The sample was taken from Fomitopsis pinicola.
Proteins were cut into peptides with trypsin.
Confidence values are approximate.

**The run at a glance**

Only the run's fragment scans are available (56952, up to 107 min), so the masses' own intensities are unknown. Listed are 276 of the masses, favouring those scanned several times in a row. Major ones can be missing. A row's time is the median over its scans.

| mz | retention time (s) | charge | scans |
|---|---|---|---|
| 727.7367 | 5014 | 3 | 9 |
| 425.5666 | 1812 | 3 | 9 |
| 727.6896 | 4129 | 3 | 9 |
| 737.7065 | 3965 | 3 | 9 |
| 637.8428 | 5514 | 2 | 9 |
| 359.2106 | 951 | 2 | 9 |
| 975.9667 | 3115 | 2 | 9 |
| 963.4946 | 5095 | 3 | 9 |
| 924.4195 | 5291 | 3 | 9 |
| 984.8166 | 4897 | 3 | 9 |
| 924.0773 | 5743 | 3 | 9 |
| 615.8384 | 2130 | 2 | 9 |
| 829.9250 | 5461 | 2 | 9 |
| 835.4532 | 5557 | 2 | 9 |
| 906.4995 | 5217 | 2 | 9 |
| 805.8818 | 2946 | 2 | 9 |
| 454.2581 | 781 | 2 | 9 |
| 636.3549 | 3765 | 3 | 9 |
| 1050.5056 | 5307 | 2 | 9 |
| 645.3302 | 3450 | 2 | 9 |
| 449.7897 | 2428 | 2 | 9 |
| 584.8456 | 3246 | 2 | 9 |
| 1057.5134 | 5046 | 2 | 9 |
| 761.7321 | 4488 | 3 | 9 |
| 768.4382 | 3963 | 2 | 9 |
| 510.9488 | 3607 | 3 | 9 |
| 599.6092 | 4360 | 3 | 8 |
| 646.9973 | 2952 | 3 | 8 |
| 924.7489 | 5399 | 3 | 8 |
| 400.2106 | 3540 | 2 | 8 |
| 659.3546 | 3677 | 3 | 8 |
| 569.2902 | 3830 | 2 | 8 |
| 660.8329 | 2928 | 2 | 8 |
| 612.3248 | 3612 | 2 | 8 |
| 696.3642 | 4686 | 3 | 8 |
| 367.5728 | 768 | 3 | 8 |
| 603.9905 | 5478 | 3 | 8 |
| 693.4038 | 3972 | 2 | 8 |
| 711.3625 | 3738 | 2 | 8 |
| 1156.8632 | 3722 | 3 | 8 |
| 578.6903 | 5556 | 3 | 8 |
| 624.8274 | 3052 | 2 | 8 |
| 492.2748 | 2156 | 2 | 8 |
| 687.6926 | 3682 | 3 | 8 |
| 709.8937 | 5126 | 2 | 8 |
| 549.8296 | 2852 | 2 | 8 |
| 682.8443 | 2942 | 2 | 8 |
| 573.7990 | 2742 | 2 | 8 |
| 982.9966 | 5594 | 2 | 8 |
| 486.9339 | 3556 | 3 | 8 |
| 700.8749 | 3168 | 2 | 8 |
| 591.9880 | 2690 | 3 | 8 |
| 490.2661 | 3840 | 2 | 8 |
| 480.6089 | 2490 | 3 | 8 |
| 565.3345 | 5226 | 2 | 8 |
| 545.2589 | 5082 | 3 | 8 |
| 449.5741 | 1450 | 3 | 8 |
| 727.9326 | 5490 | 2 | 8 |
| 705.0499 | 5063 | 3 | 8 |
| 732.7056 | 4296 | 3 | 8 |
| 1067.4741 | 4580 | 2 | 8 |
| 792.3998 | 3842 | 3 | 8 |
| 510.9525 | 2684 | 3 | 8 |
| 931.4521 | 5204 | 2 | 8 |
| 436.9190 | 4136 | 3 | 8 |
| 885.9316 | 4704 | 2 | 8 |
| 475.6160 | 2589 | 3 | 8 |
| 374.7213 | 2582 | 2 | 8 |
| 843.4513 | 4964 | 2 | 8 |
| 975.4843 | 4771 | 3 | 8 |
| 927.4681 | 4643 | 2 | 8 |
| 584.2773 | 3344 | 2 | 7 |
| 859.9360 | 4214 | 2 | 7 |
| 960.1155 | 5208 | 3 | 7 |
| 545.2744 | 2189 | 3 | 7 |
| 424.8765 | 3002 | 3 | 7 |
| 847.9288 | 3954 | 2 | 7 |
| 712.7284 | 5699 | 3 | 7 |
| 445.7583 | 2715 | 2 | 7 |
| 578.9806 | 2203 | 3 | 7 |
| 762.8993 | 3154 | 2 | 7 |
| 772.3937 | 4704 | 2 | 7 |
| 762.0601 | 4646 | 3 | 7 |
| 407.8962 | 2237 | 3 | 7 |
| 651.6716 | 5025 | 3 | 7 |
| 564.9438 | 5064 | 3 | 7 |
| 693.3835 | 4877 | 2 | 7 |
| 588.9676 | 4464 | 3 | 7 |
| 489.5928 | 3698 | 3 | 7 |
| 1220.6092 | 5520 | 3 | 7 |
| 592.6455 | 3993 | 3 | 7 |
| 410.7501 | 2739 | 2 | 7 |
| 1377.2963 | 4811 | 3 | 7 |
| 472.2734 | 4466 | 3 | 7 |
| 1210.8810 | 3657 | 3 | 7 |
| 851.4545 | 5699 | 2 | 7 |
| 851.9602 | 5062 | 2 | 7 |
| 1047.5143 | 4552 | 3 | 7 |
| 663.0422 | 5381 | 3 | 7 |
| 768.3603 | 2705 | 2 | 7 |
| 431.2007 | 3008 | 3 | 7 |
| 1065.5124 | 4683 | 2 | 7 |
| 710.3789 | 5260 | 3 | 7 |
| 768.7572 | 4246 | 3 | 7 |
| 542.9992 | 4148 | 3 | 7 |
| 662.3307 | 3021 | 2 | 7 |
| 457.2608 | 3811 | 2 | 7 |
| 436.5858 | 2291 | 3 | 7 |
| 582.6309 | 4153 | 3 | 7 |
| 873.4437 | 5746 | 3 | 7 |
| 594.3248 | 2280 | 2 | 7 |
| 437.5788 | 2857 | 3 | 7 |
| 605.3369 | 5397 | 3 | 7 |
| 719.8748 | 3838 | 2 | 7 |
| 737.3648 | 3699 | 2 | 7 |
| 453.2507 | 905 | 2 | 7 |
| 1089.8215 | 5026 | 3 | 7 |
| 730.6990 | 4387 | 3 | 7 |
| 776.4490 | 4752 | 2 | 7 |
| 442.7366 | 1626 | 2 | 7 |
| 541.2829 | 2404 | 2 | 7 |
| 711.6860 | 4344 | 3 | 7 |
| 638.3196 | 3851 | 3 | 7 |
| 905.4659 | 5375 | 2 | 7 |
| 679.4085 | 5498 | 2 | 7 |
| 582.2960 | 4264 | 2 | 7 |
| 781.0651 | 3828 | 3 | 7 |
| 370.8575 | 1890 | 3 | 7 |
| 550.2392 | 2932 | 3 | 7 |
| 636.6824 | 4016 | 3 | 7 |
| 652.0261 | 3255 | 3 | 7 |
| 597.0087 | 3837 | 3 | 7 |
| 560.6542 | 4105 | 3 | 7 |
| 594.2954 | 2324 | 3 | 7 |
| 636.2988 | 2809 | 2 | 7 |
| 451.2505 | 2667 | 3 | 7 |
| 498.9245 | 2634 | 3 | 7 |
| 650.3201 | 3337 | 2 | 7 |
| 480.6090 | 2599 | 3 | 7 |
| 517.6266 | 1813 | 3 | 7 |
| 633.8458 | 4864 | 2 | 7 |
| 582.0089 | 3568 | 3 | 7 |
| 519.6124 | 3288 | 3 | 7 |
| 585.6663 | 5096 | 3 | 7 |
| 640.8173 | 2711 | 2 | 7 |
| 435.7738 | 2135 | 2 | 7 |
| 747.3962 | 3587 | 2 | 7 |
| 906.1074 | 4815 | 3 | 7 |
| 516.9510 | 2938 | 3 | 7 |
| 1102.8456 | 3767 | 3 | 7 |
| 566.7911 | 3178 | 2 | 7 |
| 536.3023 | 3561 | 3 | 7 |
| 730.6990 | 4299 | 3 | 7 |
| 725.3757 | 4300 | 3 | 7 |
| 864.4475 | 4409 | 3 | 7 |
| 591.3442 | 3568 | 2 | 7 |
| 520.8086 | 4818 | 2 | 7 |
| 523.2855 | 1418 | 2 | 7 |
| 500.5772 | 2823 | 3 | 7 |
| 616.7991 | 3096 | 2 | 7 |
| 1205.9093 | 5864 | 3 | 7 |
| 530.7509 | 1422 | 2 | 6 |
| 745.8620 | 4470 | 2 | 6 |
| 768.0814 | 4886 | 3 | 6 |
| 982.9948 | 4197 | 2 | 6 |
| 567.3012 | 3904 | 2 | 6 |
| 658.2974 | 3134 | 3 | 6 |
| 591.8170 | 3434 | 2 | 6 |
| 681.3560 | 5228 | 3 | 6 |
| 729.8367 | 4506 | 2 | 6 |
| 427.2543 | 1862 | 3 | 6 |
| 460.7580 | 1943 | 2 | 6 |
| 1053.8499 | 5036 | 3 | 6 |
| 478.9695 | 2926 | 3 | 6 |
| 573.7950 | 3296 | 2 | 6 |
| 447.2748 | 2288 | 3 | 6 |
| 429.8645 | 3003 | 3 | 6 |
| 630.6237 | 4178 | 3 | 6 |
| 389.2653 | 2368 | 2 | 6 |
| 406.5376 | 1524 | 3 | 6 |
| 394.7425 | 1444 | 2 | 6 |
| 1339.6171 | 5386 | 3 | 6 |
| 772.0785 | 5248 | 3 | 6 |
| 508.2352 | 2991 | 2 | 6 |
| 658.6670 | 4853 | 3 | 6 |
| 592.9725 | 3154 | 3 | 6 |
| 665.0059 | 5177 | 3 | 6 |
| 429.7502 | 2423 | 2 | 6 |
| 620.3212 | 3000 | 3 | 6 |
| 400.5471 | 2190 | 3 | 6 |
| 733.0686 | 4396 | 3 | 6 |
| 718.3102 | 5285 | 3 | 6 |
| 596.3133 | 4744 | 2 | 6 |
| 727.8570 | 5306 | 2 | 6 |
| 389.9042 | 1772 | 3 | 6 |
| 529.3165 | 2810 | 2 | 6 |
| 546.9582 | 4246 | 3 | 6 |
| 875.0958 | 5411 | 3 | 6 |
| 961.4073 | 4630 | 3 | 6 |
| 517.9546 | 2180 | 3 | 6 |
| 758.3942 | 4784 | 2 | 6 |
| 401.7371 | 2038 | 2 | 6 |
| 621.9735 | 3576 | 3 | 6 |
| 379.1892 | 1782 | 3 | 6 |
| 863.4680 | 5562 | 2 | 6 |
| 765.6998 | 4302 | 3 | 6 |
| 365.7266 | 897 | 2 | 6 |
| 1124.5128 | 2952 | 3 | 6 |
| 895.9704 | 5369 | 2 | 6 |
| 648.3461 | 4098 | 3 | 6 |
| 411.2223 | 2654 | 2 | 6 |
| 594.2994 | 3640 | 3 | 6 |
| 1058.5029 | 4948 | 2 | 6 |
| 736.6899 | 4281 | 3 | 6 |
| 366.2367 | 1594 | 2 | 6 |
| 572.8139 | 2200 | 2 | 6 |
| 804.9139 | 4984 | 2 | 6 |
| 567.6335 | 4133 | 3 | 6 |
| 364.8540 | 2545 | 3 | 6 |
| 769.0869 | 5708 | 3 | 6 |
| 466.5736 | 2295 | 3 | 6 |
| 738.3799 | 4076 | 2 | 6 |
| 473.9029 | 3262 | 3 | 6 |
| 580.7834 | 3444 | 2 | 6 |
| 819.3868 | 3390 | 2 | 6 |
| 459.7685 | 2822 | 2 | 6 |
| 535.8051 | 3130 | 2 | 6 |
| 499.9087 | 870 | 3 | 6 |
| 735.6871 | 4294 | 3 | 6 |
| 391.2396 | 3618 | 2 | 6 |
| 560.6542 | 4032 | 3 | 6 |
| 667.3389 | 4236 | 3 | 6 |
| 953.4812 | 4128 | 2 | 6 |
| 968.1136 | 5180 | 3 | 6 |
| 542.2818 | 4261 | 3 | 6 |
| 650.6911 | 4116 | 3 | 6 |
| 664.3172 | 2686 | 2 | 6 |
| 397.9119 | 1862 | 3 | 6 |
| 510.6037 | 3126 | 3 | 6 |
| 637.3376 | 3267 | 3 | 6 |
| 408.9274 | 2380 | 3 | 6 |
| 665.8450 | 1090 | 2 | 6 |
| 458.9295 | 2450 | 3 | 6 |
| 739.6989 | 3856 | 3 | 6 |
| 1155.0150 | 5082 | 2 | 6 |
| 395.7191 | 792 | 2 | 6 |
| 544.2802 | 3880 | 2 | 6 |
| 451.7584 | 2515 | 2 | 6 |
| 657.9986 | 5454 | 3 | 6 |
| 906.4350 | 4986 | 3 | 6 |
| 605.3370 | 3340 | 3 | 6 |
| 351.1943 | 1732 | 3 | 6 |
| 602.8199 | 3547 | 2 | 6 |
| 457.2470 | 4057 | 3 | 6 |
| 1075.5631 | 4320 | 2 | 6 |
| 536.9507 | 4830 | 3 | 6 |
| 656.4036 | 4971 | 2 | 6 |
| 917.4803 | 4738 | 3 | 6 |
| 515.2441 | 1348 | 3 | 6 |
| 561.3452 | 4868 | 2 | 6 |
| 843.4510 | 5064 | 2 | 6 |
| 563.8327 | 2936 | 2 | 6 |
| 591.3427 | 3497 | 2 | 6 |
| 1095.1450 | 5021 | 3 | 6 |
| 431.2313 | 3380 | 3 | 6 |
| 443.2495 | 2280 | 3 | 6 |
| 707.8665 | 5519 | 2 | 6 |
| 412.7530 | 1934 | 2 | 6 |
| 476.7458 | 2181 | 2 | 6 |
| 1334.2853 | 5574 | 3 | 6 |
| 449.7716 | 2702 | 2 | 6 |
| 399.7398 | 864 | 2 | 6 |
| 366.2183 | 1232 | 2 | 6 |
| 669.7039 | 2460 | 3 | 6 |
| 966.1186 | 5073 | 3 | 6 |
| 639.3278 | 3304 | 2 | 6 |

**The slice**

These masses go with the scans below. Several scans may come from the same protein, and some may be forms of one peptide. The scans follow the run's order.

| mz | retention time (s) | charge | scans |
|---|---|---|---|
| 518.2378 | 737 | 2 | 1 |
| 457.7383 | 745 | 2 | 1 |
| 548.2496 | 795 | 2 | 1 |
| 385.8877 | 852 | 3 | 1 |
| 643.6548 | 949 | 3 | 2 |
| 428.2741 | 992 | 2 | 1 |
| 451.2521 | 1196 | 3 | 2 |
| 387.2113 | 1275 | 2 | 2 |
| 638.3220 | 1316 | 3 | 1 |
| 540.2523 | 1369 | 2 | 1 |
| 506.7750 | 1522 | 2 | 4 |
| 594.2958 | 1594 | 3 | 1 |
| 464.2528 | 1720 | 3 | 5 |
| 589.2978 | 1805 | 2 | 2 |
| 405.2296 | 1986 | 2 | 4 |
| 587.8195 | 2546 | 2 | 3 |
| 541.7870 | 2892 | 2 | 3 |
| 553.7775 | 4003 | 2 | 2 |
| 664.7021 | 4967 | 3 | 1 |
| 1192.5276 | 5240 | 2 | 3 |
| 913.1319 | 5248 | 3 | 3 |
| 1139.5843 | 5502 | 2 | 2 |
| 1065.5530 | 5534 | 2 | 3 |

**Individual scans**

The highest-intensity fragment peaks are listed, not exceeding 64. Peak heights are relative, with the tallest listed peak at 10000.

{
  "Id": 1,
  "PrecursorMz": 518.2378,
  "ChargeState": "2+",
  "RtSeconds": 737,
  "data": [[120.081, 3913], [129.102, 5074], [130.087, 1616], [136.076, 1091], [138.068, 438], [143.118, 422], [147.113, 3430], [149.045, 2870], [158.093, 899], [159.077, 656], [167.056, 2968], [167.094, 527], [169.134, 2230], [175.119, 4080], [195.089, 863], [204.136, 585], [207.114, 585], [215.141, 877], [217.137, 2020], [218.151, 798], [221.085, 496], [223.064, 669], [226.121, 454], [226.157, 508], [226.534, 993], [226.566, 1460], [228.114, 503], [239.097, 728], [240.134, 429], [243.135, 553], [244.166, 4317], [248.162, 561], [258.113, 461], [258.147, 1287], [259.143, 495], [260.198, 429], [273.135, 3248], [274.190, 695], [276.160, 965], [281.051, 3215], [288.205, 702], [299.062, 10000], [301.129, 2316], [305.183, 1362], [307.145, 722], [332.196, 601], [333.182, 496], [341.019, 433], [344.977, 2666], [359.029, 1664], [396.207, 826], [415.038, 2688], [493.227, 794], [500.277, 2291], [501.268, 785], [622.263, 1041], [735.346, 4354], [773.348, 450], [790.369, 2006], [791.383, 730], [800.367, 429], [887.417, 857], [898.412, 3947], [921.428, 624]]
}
Peak labels:
| m/z | ion |
|---|---|
| 175.119 | y1 +R |
| 493.227 | y4 +C(cam)SA |
| 622.263 | y5 +E |
| 735.346 | y6 +L |
| 898.412 | y7 +Y |
| 301.129 | b2 +HY |
| 158.093 | y1-NH3 |
| 396.207 | b3-H2O |
| 273.135 | a2 |
| 136.076 | immonium Y |
Sequence: HYLEC(cam)SAR
Estimated confidence: 99%
Other possibilities: -

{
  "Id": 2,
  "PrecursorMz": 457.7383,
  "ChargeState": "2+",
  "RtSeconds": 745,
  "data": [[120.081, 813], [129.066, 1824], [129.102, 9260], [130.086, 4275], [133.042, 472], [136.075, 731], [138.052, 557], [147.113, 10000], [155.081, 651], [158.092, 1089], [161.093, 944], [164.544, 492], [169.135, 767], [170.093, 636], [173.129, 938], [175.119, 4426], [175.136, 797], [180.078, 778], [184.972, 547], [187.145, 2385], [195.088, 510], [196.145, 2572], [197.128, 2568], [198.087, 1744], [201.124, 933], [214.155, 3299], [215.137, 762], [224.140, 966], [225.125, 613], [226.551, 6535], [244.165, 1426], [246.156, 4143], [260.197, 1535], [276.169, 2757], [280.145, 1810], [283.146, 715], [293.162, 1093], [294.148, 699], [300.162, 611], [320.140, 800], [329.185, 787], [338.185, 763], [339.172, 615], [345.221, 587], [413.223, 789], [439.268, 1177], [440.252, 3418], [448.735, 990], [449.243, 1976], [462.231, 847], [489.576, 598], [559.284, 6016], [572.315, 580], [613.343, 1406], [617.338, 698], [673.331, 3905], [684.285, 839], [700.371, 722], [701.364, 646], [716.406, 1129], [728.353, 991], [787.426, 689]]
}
Peak labels:
| m/z | ion |
|---|---|
| 175.119 | y1 +R |
| 276.169 | y2 +T |
| 462.231 | y4 +GE |
| 559.284 | y5 +P |
| 280.145 | y5^2 |
| 673.331 | y6 +N |
| 158.092 | y1-NH3 |
| 224.140 | b2-H2O |
| 225.125 | b2-NH3 |
| 338.185 | b3-H2O |
| 214.155 | a2 |
| 448.735 | p-H2O^2 |
Sequence: QINPGETR
Estimated confidence: 99%
Other possibilities: -

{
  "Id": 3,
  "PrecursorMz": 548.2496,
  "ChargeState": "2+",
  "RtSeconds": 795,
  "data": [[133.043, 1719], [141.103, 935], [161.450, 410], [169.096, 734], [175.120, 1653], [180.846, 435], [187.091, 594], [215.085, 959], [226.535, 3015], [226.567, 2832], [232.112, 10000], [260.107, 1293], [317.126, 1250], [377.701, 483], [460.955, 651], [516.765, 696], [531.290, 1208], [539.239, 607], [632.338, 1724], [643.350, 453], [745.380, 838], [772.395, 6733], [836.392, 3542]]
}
Peak labels:
| m/z | ion |
|---|---|
| 175.120 | y1 +R |
| 531.290 | y5 |
| 632.338 | y6 +T |
| 836.392 | y8 +GM(ox) |
| 260.107 | b2 +C(cam)V |
| 317.126 | b3 +G |
| 772.395 | y8-CH4SO |
| 133.043 | a1 |
| 232.112 | a2 |
| 539.239 | p-H2O^2 |
Sequence: C(cam)VGM(ox)TGAVER
Estimated confidence: 99%
Other possibilities: -

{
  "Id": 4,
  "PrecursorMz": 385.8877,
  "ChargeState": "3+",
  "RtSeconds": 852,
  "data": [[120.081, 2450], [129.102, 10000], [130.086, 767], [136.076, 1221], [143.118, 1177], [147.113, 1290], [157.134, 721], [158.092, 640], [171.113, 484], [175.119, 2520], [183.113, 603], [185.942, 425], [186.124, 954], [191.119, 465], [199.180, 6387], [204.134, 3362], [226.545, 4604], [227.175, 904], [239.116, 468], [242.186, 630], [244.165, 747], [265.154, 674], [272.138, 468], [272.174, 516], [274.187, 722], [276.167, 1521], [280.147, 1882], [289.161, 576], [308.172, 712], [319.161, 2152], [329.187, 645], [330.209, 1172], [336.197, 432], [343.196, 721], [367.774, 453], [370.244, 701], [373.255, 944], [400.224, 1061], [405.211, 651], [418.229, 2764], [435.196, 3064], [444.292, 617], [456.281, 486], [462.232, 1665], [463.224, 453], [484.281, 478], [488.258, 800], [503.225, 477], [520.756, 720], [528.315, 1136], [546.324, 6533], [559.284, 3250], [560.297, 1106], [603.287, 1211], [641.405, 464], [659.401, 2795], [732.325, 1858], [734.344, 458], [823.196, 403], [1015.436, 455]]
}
Against scan 2, the neutral mass is about 241.18 Da heavier. Recurring here: scan 2's y1, y2, y4, y5 and y5^2.
Peak labels:
| m/z | ion |
|---|---|
| 175.119 | y1 +R |
| 276.167 | y2 +T |
| 405.211 | y3 +E |
| 462.232 | y4 +G |
| 559.284 | y5 +P |
| 280.147 | y5^2 |
| 242.186 | b2 +LK |
| 370.244 | b3 +Q |
| 158.092 | y1-NH3 |
Sequence: LKQINPGETR
Estimated confidence: 99%
Other possibilities: -

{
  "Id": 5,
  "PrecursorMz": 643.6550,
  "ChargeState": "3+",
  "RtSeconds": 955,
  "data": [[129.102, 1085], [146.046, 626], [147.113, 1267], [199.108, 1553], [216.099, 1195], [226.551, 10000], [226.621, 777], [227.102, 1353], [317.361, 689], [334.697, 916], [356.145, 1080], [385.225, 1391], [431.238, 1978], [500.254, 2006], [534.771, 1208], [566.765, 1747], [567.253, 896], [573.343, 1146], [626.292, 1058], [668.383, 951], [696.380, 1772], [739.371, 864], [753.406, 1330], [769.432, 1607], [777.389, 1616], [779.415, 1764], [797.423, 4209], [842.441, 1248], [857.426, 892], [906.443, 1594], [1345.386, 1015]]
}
Peak labels:
| m/z | ion |
|---|---|
| 147.113 | y1 +K |
| 573.343 | y5 |
| 777.389 | y7 +GM(ox) |
| 906.443 | y8 +E |
| 566.765 | y10^2 +PE |
| 857.426 | y15^2 |
| 216.099 | b2 +TN |
| 500.254 | b4 +QR |
| 696.380 | b6 +PV |
| 797.423 | b7 +T |
| 129.102 | y1-H2O |
| 534.771 | y10-CH4SO^2 |
| 779.415 | b7-H2O |
| 668.383 | a6 |
| 769.432 | a7 |
| 356.145 | int. PEE |
Sequence: TNQRPVTPEEGM(ox)AVQQK
Estimated confidence: 99%
Other possibilities: -

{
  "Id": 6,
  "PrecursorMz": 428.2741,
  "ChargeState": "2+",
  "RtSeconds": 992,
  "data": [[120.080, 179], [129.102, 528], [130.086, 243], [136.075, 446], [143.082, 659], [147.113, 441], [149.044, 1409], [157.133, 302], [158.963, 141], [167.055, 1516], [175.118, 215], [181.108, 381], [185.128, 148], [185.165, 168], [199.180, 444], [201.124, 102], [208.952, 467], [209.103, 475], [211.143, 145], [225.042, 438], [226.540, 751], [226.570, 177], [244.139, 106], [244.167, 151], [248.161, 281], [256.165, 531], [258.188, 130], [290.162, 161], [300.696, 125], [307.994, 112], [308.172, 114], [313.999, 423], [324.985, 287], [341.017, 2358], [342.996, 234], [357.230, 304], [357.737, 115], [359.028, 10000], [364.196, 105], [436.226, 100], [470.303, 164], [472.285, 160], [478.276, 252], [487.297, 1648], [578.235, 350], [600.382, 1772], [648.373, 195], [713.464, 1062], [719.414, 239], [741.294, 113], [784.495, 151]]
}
Peak labels:
| m/z | ion |
|---|---|
| 147.113 | y1 +K |
| 244.167 | y2 +P |
| 487.297 | y4 +SR |
| 600.382 | y5 +L |
| 300.696 | y5^2 |
| 713.464 | y6 +L |
| 357.230 | y6^2 |
| 784.495 | y7 +A |
| 143.082 | b2 +AA |
| 256.165 | b3 +L |
| 129.102 | y1-H2O |
| 130.086 | y1-NH3 |
Sequence: AALLSRPK
Estimated confidence: 90%
Other possibilities: -
Probable co-eluting peptide: HAVLGMTK [z=2] - b2 209.103, y2 248.161, b3 308.172, b5 478.276, y6 648.373, y7 719.414

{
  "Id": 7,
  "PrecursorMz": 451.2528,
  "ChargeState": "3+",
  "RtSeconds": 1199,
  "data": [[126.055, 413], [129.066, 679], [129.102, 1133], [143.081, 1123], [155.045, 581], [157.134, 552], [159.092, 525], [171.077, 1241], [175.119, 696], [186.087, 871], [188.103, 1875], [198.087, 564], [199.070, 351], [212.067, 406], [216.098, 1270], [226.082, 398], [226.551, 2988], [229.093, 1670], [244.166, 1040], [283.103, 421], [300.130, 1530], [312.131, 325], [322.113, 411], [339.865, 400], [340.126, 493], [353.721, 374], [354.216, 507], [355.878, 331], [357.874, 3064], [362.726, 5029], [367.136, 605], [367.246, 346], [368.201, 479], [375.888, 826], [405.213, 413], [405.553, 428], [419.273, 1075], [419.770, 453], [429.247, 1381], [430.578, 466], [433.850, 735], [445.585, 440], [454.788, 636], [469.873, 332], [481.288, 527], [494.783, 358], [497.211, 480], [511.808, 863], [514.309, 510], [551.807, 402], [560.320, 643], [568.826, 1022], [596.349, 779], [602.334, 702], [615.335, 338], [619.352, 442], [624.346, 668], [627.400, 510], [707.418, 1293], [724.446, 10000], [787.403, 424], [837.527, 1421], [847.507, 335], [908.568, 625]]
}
Peak labels:
| m/z | ion |
|---|---|
| 244.166 | y2 +PK |
| 514.309 | y4 +RN |
| 627.400 | y5 +L |
| 724.446 | y6 +P |
| 362.726 | y6^2 |
| 837.527 | y7 +L |
| 419.273 | y7^2 |
| 908.568 | y8 +A |
| 454.788 | y8^2 |
| 511.808 | y9^2 +N |
| 568.826 | y10^2 +N |
| 619.352 | y11^2 +T |
| 216.098 | b2 +NT |
| 129.102 | y1-H2O |
| 707.418 | y6-NH3 |
| 354.216 | y6-NH3^2 |
| 560.320 | y10-NH3^2 |
| 198.087 | b2-H2O |
| 199.070 | b2-NH3 |
| 312.131 | b3-H2O |
| 497.211 | b5-H2O |
| 188.103 | a2 |
| 186.087 | int. NA |
| 229.093 | int. NN |
| 300.130 | int. NNA |
| 367.246 | int. PLR |
| 481.288 | int. PLRN |
Sequence: NTNNALPLRNPK
Estimated confidence: 99%
Other possibilities: -

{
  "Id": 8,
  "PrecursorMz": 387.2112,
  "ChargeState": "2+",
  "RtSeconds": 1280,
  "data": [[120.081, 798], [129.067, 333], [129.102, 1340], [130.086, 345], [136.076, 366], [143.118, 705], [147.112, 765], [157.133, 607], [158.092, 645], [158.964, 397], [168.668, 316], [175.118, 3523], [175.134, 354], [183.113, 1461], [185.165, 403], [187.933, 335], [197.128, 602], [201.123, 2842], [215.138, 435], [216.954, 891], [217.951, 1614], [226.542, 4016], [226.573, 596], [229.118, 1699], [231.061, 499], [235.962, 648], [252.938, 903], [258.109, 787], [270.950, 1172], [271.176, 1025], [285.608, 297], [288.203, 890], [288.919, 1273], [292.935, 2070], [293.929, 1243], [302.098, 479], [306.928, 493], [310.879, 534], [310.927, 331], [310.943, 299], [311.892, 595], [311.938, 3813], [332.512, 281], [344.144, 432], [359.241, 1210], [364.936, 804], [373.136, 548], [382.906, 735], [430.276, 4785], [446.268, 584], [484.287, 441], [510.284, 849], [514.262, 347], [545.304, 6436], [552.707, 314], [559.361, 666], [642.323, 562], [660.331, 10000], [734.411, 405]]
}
Peak labels:
| m/z | ion |
|---|---|
| 175.118 | y1 +R |
| 288.203 | y2 +L |
| 359.241 | y3 +A |
| 430.276 | y4 +A |
| 545.304 | y5 +D |
| 660.331 | y6 +D |
| 229.118 | b2 +ID |
| 344.144 | b3 +D |
| 158.092 | y1-NH3 |
| 271.176 | y2-NH3 |
| 642.323 | y6-H2O |
| 201.123 | a2 |
| 231.061 | int. DD |
| 258.109 | int. DAA |
| 302.098 | int. DDA |
| 373.136 | int. DDAA |
Sequence: IDDAALR
Estimated confidence: 95%
Other possibilities: -

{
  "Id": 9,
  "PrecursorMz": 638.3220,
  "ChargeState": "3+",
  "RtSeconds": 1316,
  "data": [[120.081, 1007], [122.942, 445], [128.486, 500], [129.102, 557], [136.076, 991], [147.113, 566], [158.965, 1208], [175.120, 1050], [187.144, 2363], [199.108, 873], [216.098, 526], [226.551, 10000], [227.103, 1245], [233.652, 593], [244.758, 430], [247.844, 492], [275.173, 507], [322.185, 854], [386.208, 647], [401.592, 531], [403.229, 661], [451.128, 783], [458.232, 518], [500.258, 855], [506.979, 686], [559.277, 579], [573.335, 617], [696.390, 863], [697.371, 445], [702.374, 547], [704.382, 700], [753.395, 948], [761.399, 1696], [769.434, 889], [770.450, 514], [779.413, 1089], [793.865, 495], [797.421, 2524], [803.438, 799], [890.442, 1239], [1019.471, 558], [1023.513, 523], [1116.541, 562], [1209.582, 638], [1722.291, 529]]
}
Compared with scan 5, the neutral mass is about 16.00 Da lighter. Shared peaks include that scan's b2, b4, b6, b7, y1 and y5. Moved by the same mass: scan 5's y7 to 761.399, y8 to 890.442.
Peak labels:
| m/z | ion |
|---|---|
| 147.113 | y1 +K |
| 275.173 | y2 +Q |
| 403.229 | y3 +Q |
| 573.335 | y5 +AV |
| 704.382 | y6 +M |
| 761.399 | y7 +G |
| 890.442 | y8 +E |
| 1019.471 | y9 +E |
| 1116.541 | y10 +P |
| 216.098 | b2 +TN |
| 500.258 | b4 +QR |
| 696.390 | b6 +PV |
| 797.421 | b7 +T |
| 1023.513 | b9 +PE |
| 1209.582 | b11 +EG |
| 129.102 | y1-H2O |
| 386.208 | y3-NH3 |
| 779.413 | b7-H2O |
| 769.434 | a7 |
Sequence: TNQRPVTPEEGMAVQQK
Estimated confidence: 99%
Other possibilities: -

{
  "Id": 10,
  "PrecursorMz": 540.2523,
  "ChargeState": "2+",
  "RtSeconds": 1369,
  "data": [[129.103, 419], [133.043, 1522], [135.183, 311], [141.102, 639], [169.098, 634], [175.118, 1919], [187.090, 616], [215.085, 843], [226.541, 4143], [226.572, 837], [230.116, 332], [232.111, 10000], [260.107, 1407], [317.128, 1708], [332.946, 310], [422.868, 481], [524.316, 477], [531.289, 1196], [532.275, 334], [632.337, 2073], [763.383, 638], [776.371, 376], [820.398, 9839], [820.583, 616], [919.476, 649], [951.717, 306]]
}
Compared with scan 3, the neutral mass is about 15.99 Da lighter. The peaks in common include scan 3's b2, b3, y1, y5 and y6. Moved by the same mass: that scan's y8 to 820.398.
Peak labels:
| m/z | ion |
|---|---|
| 175.118 | y1 +R |
| 531.289 | y5 |
| 632.337 | y6 +T |
| 763.383 | y7 +M |
| 820.398 | y8 +G |
| 260.107 | b2 +C(cam)V |
| 317.128 | b3 +G |
| 133.043 | a1 |
| 232.111 | a2 |
| 230.116 | int. TGA |
Sequence: C(cam)VGMTGAVER
Estimated confidence: 99%
Other possibilities: -

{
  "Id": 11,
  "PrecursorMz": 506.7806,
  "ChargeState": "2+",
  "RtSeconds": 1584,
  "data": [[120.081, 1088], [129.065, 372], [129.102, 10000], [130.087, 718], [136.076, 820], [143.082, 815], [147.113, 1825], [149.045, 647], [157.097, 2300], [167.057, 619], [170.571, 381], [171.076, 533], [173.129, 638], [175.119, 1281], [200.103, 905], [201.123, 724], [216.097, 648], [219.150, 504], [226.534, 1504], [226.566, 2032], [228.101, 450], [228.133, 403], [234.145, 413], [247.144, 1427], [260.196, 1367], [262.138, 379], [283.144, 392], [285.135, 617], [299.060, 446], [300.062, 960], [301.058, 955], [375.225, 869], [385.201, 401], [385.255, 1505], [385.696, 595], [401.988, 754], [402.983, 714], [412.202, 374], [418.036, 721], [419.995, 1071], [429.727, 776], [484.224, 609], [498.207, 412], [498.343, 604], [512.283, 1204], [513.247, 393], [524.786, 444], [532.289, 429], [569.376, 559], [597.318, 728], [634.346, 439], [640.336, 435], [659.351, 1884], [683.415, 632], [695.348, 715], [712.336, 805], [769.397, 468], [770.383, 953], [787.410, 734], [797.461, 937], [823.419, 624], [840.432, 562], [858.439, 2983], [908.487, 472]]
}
Against scan 7, this peptide measures about 339.19 Da lighter. The peaks in common include that scan's b2. Shifted by that mass: scan 7's y4 to 175.119 (y1 here), y6 to 385.255 (y3 here), y7 to 498.343 (y4 here), y8 to 569.376 (y5 here).
Peak labels:
| m/z | ion |
|---|---|
| 175.119 | y1 +R |
| 385.255 | y3 +PL |
| 498.343 | y4 +L |
| 569.376 | y5 +A |
| 683.415 | y6 +N |
| 797.461 | y7 +N |
| 216.097 | b2 +NT |
Sequence: NTNNALPLR
Estimated confidence: 90%
Other possibilities: -
Probable co-eluting peptide: GVAQFHLDK [z=2] - y1 147.113, b2 157.097, b3 228.133, y2 262.138, y3 375.225, y4 512.283, y5 659.351, y6 787.410, y7 858.439

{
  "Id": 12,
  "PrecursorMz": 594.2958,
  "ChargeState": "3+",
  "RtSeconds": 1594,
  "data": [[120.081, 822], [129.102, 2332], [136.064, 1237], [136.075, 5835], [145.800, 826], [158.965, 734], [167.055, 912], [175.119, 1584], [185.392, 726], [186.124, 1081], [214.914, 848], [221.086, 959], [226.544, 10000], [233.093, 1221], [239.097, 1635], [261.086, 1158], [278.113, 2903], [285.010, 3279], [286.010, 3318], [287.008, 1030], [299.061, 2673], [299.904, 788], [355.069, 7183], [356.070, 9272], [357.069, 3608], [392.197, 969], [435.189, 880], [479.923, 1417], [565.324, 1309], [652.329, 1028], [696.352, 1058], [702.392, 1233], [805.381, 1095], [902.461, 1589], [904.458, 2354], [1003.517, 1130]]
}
Peak labels:
| m/z | ion |
|---|---|
| 175.119 | y1 +R |
| 565.324 | y5 |
| 702.392 | y6 +H |
| 902.461 | y8 +AE |
| 652.329 | y12^2 |
| 278.113 | b2 +YN |
| 261.086 | b2-NH3 |
| 136.075 | immonium Y |
Sequence: YNLSSSNLAEHGVHPR
Estimated confidence: 90%
Other possibilities: -

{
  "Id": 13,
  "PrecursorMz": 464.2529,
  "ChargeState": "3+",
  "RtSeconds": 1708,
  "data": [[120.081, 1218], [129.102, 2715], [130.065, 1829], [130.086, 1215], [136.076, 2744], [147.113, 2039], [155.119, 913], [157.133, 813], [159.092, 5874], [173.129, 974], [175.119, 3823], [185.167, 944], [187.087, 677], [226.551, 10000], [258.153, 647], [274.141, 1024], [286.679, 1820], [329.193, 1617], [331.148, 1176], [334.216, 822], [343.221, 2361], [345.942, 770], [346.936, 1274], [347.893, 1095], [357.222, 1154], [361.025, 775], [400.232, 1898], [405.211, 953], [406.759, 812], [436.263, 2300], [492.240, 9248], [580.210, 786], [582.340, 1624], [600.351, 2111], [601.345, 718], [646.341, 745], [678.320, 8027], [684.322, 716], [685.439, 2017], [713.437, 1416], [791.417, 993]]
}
Peak labels:
| m/z | ion |
|---|---|
| 175.119 | y1 +R |
| 405.211 | y3 +TE |
| 492.240 | y4 +S |
| 678.320 | y5 +W |
| 791.417 | y6 +L |
| 400.232 | b3 +RKD |
| 600.351 | b5 +LS |
| 713.437 | b6 +L |
| 357.222 | b6^2 |
| 331.148 | y5-NH3^2 |
| 582.340 | b5-H2O |
| 685.439 | a6 |
| 159.092 | immonium W |
Sequence: RKDLSLWSTER
Estimated confidence: 99%
Other possibilities: -

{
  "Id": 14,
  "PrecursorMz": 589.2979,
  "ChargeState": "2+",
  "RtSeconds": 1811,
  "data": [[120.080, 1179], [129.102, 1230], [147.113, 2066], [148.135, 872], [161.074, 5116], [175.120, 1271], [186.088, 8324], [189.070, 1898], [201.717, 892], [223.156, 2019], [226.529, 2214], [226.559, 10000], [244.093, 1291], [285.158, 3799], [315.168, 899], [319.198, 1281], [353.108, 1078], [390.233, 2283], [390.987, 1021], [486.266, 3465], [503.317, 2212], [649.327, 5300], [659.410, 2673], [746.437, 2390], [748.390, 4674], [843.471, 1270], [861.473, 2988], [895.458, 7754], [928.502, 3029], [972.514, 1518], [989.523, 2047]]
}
Peak labels:
| m/z | ion |
|---|---|
| 147.113 | y1 +K |
| 319.198 | y3 +TA |
| 390.233 | y4 +A |
| 503.317 | y5 +L |
| 659.410 | y7 +GV |
| 746.437 | y8 +S |
| 861.473 | y9 +D |
| 989.523 | y10 +Q |
| 189.070 | b2 +GM |
| 129.102 | y1-H2O |
| 843.471 | y9-H2O |
| 972.514 | y10-NH3 |
| 486.266 | y10-H2O^2 |
| 161.074 | a2 |
Sequence: GMQDSGVLATAK
Estimated confidence: 99%
Other possibilities: -

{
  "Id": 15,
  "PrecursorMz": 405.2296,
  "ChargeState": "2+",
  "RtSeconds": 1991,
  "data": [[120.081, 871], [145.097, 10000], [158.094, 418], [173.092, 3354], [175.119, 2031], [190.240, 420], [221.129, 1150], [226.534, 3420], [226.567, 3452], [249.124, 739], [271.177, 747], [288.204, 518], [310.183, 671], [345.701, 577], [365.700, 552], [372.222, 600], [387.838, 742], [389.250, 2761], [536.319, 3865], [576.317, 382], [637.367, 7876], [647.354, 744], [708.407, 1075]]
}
Peak labels:
| m/z | ion |
|---|---|
| 175.119 | y1 +R |
| 288.204 | y2 +L |
| 389.250 | y3 +T |
| 536.319 | y4 +F |
| 637.367 | y5 +T |
| 708.407 | y6 +A |
| 173.092 | b2 +TA |
| 158.094 | y1-NH3 |
| 271.177 | y2-NH3 |
| 372.222 | y3-NH3 |
| 310.183 | y5-H2O^2 |
| 345.701 | y6-H2O^2 |
| 145.097 | a2 |
| 221.129 | int. TF-CO |
| 249.124 | int. TF |
| 120.081 | immonium F |
Sequence: TATFTLR
Estimated confidence: 85%
Other possibilities: TATFTIR (15%)

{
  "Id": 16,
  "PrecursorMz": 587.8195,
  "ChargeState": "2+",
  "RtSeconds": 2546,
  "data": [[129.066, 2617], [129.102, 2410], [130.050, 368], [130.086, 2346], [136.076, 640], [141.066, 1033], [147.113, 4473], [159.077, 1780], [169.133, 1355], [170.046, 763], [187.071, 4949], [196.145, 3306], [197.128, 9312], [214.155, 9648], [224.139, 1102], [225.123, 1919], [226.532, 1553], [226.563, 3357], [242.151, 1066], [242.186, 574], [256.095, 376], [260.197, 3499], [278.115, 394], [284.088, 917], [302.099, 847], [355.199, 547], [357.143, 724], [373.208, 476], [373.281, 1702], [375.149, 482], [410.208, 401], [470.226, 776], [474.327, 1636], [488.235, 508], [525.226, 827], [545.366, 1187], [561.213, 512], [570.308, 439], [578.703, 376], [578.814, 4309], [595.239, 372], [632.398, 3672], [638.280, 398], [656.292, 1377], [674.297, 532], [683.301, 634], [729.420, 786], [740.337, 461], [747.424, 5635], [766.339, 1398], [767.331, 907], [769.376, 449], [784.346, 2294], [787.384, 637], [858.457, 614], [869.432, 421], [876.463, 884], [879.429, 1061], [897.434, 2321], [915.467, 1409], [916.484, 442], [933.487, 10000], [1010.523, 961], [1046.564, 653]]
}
Peak labels:
| m/z | ion |
|---|---|
| 147.113 | y1 +K |
| 260.197 | y2 +L |
| 373.281 | y3 +L |
| 474.327 | y4 +T |
| 545.366 | y5 +A |
| 632.398 | y6 +S |
| 747.424 | y7 +D |
| 876.463 | y8 +E |
| 933.487 | y9 +G |
| 1046.564 | y10 +I |
| 242.151 | b2 +QI |
| 129.102 | y1-H2O |
| 130.086 | y1-NH3 |
| 242.186 | y2-H2O |
| 729.420 | y7-H2O |
| 858.457 | y8-H2O |
| 224.139 | b2-H2O |
| 225.123 | b2-NH3 |
| 410.208 | b4-H2O |
| 525.226 | b5-H2O |
| 683.301 | b7-H2O |
| 784.346 | b8-H2O |
| 897.434 | b9-H2O |
| 1010.523 | b10-H2O |
| 214.155 | a2 |
| 578.814 | p-H2O^2 |
| 141.066 | int. SA-H2O |
| 159.077 | int. SA |
| 187.071 | int. GE |
| 284.088 | int. GED-H2O |
| 302.099 | int. GED |
| 373.208 | int. SATL |
| 375.149 | int. DSAT |
Sequence: QIGEDSATLLK
Estimated confidence: 99%
Other possibilities: -

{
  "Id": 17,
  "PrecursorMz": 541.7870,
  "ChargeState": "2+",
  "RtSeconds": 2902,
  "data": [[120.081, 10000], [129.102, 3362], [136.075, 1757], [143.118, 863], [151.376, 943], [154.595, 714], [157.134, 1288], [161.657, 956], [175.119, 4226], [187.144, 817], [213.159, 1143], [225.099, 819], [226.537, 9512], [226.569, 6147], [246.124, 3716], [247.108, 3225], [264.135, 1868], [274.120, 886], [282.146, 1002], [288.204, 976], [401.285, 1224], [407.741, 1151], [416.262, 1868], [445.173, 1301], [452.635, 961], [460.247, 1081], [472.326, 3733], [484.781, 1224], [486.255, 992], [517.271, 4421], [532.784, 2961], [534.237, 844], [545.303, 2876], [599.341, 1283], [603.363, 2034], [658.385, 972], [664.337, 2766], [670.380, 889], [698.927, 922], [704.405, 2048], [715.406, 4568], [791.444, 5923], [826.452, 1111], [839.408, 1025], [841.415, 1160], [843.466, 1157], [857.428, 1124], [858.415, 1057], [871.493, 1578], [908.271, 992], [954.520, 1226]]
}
Peak labels:
| m/z | ion |
|---|---|
| 175.119 | y1 +R |
| 288.204 | y2 +I |
| 401.285 | y3 +L |
| 472.326 | y4 +A |
| 603.363 | y5 +M |
| 704.405 | y6 +T |
| 791.444 | y7 +S |
| 954.520 | y8 +Y |
| 274.120 | b2-H2O |
| 264.135 | a2 |
| 532.784 | p-H2O^2 |
| 136.075 | immonium Y |
Sequence: QYSTMALIR
Estimated confidence: 99%
Other possibilities: -
Probable co-eluting peptide: LKEEVIAQGIELQR [z=3] - y3 416.262, y4 545.303, b5 599.341, y5 658.385, y6 715.406, y7 843.466

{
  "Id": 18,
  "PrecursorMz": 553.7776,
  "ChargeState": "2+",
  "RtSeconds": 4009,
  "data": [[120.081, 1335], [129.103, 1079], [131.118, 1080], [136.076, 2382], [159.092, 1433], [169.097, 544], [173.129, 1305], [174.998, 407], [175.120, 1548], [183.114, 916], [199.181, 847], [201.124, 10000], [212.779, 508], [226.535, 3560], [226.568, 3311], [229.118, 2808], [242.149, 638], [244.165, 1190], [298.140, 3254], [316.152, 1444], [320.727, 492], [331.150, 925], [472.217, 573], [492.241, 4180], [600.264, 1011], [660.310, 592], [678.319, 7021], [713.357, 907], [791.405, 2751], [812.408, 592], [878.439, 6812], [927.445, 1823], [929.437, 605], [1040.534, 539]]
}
Compared with scan 13, this peptide measures about 284.20 Da lighter. Recurring here: that scan's y1, y4, y5 and y6. Moved by the same mass: scan 13's b5 to 316.152 (b3 here).
Peak labels:
| m/z | ion |
|---|---|
| 175.120 | y1 +R |
| 492.241 | y4 +STE |
| 678.319 | y5 +W |
| 791.405 | y6 +L |
| 878.439 | y7 +S |
| 229.118 | b2 +DL |
| 316.152 | b3 +S |
| 660.310 | y5-H2O |
| 331.150 | y5-NH3^2 |
| 298.140 | b3-H2O |
| 201.124 | a2 |
| 159.092 | immonium W |
Sequence: DLSLWSTER
Estimated confidence: 99%
Other possibilities: -

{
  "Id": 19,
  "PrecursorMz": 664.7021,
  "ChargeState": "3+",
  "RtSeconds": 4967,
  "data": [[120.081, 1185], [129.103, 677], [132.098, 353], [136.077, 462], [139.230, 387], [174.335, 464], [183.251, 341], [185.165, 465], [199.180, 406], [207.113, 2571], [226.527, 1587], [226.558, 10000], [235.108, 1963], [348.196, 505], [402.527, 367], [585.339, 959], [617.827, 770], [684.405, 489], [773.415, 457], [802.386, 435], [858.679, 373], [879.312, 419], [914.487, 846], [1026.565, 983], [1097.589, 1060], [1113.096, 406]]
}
Peak labels:
| m/z | ion |
|---|---|
| 585.339 | y5 |
| 684.405 | y6 +V |
| 1026.565 | y9 +LND |
| 1097.589 | y10 +A |
| 617.827 | y11^2 +H |
| 773.415 | y14^2 +TPL |
| 235.108 | b2 +SF |
| 348.196 | b3 +L |
| 207.113 | a2 |
| 120.081 | immonium F |
Sequence: SFLVTPLHALNDVPEALR
Estimated confidence: 90%
Other possibilities: -

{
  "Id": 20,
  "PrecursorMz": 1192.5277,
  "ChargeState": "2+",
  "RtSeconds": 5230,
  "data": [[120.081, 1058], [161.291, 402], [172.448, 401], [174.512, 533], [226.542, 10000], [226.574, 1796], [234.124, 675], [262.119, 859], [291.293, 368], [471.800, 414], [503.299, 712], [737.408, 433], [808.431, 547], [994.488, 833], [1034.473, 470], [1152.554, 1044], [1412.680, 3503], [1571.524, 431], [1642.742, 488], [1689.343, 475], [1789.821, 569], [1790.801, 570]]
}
Peak labels:
| m/z | ion |
|---|---|
| 503.299 | y4 |
| 737.408 | y6 +AY |
| 808.431 | y7 +A |
| 994.488 | y9 +GE |
| 1152.554 | y11 +GT |
| 1412.680 | y13 +PY |
| 1642.742 | y15 +DD |
| 1789.821 | y16 +F |
| 262.119 | b2 +NF |
| 234.124 | a2 |
| 120.081 | immonium F |
Sequence: NFEGFFDDPYGTGEAAYQTVR
Estimated confidence: 90%
Other possibilities: -

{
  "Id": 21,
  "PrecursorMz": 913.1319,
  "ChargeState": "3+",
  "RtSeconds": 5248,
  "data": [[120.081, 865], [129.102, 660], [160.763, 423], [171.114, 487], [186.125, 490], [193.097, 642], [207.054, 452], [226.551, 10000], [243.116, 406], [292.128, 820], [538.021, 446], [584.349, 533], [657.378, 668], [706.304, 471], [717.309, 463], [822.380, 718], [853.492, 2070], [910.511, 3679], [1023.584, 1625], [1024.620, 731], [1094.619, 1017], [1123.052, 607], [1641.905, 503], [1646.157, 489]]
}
Peak labels:
| m/z | ion |
|---|---|
| 657.378 | y7 |
| 853.492 | y9 +PV |
| 910.511 | y10 +G |
| 1023.584 | y11 +L |
| 1094.619 | y12 +A |
| 292.128 | b3 +GYA |
| 822.380 | b15^2 |
| 193.097 | a2 |
| 171.114 | int. VA |
| 186.125 | int. GK |
| 120.081 | immonium F |
Sequence: GYAMGKEFFDQGVNVALGPVTGGPLGR
Estimated confidence: 60%
Other possibilities: -

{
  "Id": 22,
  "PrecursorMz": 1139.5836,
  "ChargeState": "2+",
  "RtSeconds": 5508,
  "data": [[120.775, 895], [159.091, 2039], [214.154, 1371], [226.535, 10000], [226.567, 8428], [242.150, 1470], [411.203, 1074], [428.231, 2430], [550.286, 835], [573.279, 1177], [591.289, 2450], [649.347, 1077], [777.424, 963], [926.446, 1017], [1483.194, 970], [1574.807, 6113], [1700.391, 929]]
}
Peak labels:
| m/z | ion |
|---|---|
| 550.286 | y6 |
| 649.347 | y7 +V |
| 777.424 | y8 +Q |
| 1574.807 | y15 |
| 242.150 | b2 +QL |
| 428.231 | b3 +W |
| 591.289 | b4 +Y |
| 411.203 | b3-NH3 |
| 573.279 | b4-H2O |
| 214.154 | a2 |
| 159.091 | immonium W |
Sequence: QLWYIPEDEITLQVGASSTK
Estimated confidence: 90%
Other possibilities: -

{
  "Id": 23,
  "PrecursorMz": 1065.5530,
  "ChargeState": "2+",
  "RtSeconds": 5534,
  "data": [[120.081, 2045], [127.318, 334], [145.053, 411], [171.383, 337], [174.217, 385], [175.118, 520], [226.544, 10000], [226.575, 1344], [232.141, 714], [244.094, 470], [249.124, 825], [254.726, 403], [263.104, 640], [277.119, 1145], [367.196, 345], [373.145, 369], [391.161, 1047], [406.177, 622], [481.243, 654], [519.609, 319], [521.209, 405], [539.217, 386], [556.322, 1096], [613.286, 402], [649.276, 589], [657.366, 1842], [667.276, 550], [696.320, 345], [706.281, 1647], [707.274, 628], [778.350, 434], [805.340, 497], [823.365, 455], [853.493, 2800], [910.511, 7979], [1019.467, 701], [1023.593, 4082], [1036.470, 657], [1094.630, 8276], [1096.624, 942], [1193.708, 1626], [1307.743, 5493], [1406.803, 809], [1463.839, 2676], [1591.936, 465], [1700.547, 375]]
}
Peak labels:
| m/z | ion |
|---|---|
| 175.118 | y1 +R |
| 232.141 | y2 +G |
| 556.322 | y6 |
| 657.366 | y7 +T |
| 853.493 | y9 +PV |
| 910.511 | y10 +G |
| 1023.593 | y11 +L |
| 1094.630 | y12 +A |
| 1193.708 | y13 +V |
| 1307.743 | y14 +N |
| 1406.803 | y15 +V |
| 1463.839 | y16 +G |
| 277.119 | b2 +EF |
| 539.217 | b4 +FD |
| 667.276 | b5 +Q |
| 823.365 | b7 +GV |
| 1036.470 | b9 +NV |
| 406.177 | b3-H2O |
| 521.209 | b4-H2O |
| 706.281 | b6-H2O |
| 707.274 | b6-NH3 |
| 805.340 | b7-H2O |
| 249.124 | a2 |
| 244.094 | int. DQ |
| 263.104 | int. FD |
| 391.161 | int. FDQ |
| 120.081 | immonium F |
Sequence: EFFDQGVNVALGPVTGGPLGR
Estimated confidence: 99%
Other possibilities: -

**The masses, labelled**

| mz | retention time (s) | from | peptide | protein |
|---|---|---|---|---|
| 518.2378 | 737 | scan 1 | HYLEC(cam)SAR | Small GTPase-binding protein (S8FFL0) |
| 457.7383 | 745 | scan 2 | QINPGETR | Probable beta-glucosidase G (S8DUK8) |
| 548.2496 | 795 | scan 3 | C(cam)VGM(ox)TGAVER | Probable beta-glucosidase G (S8DUK8) |
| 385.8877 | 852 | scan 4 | LKQINPGETR | Probable beta-glucosidase G (S8DUK8) |
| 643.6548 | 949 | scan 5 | TNQRPVTPEEGM(ox)AVQQK | Small GTPase-binding protein (S8FFL0) |
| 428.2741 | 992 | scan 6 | AALLSRPK | Small GTPase-binding protein (S8FFL0) |
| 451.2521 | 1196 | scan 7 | NTNNALPLRNPK | Probable beta-glucosidase G (S8DUK8) |
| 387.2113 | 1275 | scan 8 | IDDAALR | Probable beta-glucosidase G (S8DUK8) |
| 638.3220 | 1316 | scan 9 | TNQRPVTPEEGMAVQQK | Small GTPase-binding protein (S8FFL0) |
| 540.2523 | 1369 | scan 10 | C(cam)VGMTGAVER | Probable beta-glucosidase G (S8DUK8) |
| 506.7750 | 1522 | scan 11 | NTNNALPLR | Probable beta-glucosidase G (S8DUK8) |
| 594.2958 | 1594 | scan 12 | YNLSSSNLAEHGVHPR | Mannosyltransferase (S8FEI1) |
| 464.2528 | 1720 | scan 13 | RKDLSLWSTER | Probable beta-glucosidase G (S8DUK8) |
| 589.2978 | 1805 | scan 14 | GMQDSGVLATAK | Probable beta-glucosidase G (S8DUK8) |
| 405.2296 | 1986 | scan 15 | TATFTLR | Probable beta-glucosidase G (S8DUK8) |
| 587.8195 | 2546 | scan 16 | QIGEDSATLLK | Probable beta-glucosidase G (S8DUK8) |
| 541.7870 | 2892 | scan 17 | QYSTMALIR | Probable beta-glucosidase G (S8DUK8) |
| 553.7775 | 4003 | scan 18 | DLSLWSTER | Probable beta-glucosidase G (S8DUK8) |
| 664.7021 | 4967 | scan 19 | SFLVTPLHALNDVPEALR | Mannosyltransferase (S8FEI1) |
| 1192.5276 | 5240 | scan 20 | NFEGFFDDPYGTGEAAYQTVR | Probable beta-glucosidase G (S8DUK8) |
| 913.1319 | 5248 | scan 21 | GYAMGKEFFDQGVNVALGPVTGGPLGR (uncertain) | Probable beta-glucosidase G (S8DUK8), if the peptide is right |
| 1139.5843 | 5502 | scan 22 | QLWYIPEDEITLQVGASSTK | Probable beta-glucosidase G (S8DUK8) |
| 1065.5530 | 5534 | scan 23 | EFFDQGVNVALGPVTGGPLGR | Probable beta-glucosidase G (S8DUK8) |

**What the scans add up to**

- Scans 1, 5, 6 and 9: 3 peptides of Small GTPase-binding protein (FOMPIDRAFT_1023969, S8FFL0, Fomitopsis schrenkii). These scans cover residues 134-150, 155-162 and 177-184 of its 194 residues.
- Scans 2, 3, 4, 7, 8, 10, 11, 13, 14, 15, 16, 17, 18, 20, 22 and 23: 15 peptides of Probable beta-glucosidase G (FOMPIDRAFT_98148, S8DUK8, Fomitopsis schrenkii). These scans cover residues 81-90, 139-159, 166-198, 343-349, 388-419 and 732-779 of its 798 residues. Scan 21 may belong here too.
- Scans 12 and 19: 2 peptides of Mannosyltransferase (FOMPIDRAFT_126239, S8FEI1, Fomitopsis schrenkii). These scans cover residues 14-29 and 233-250 of its 308 residues.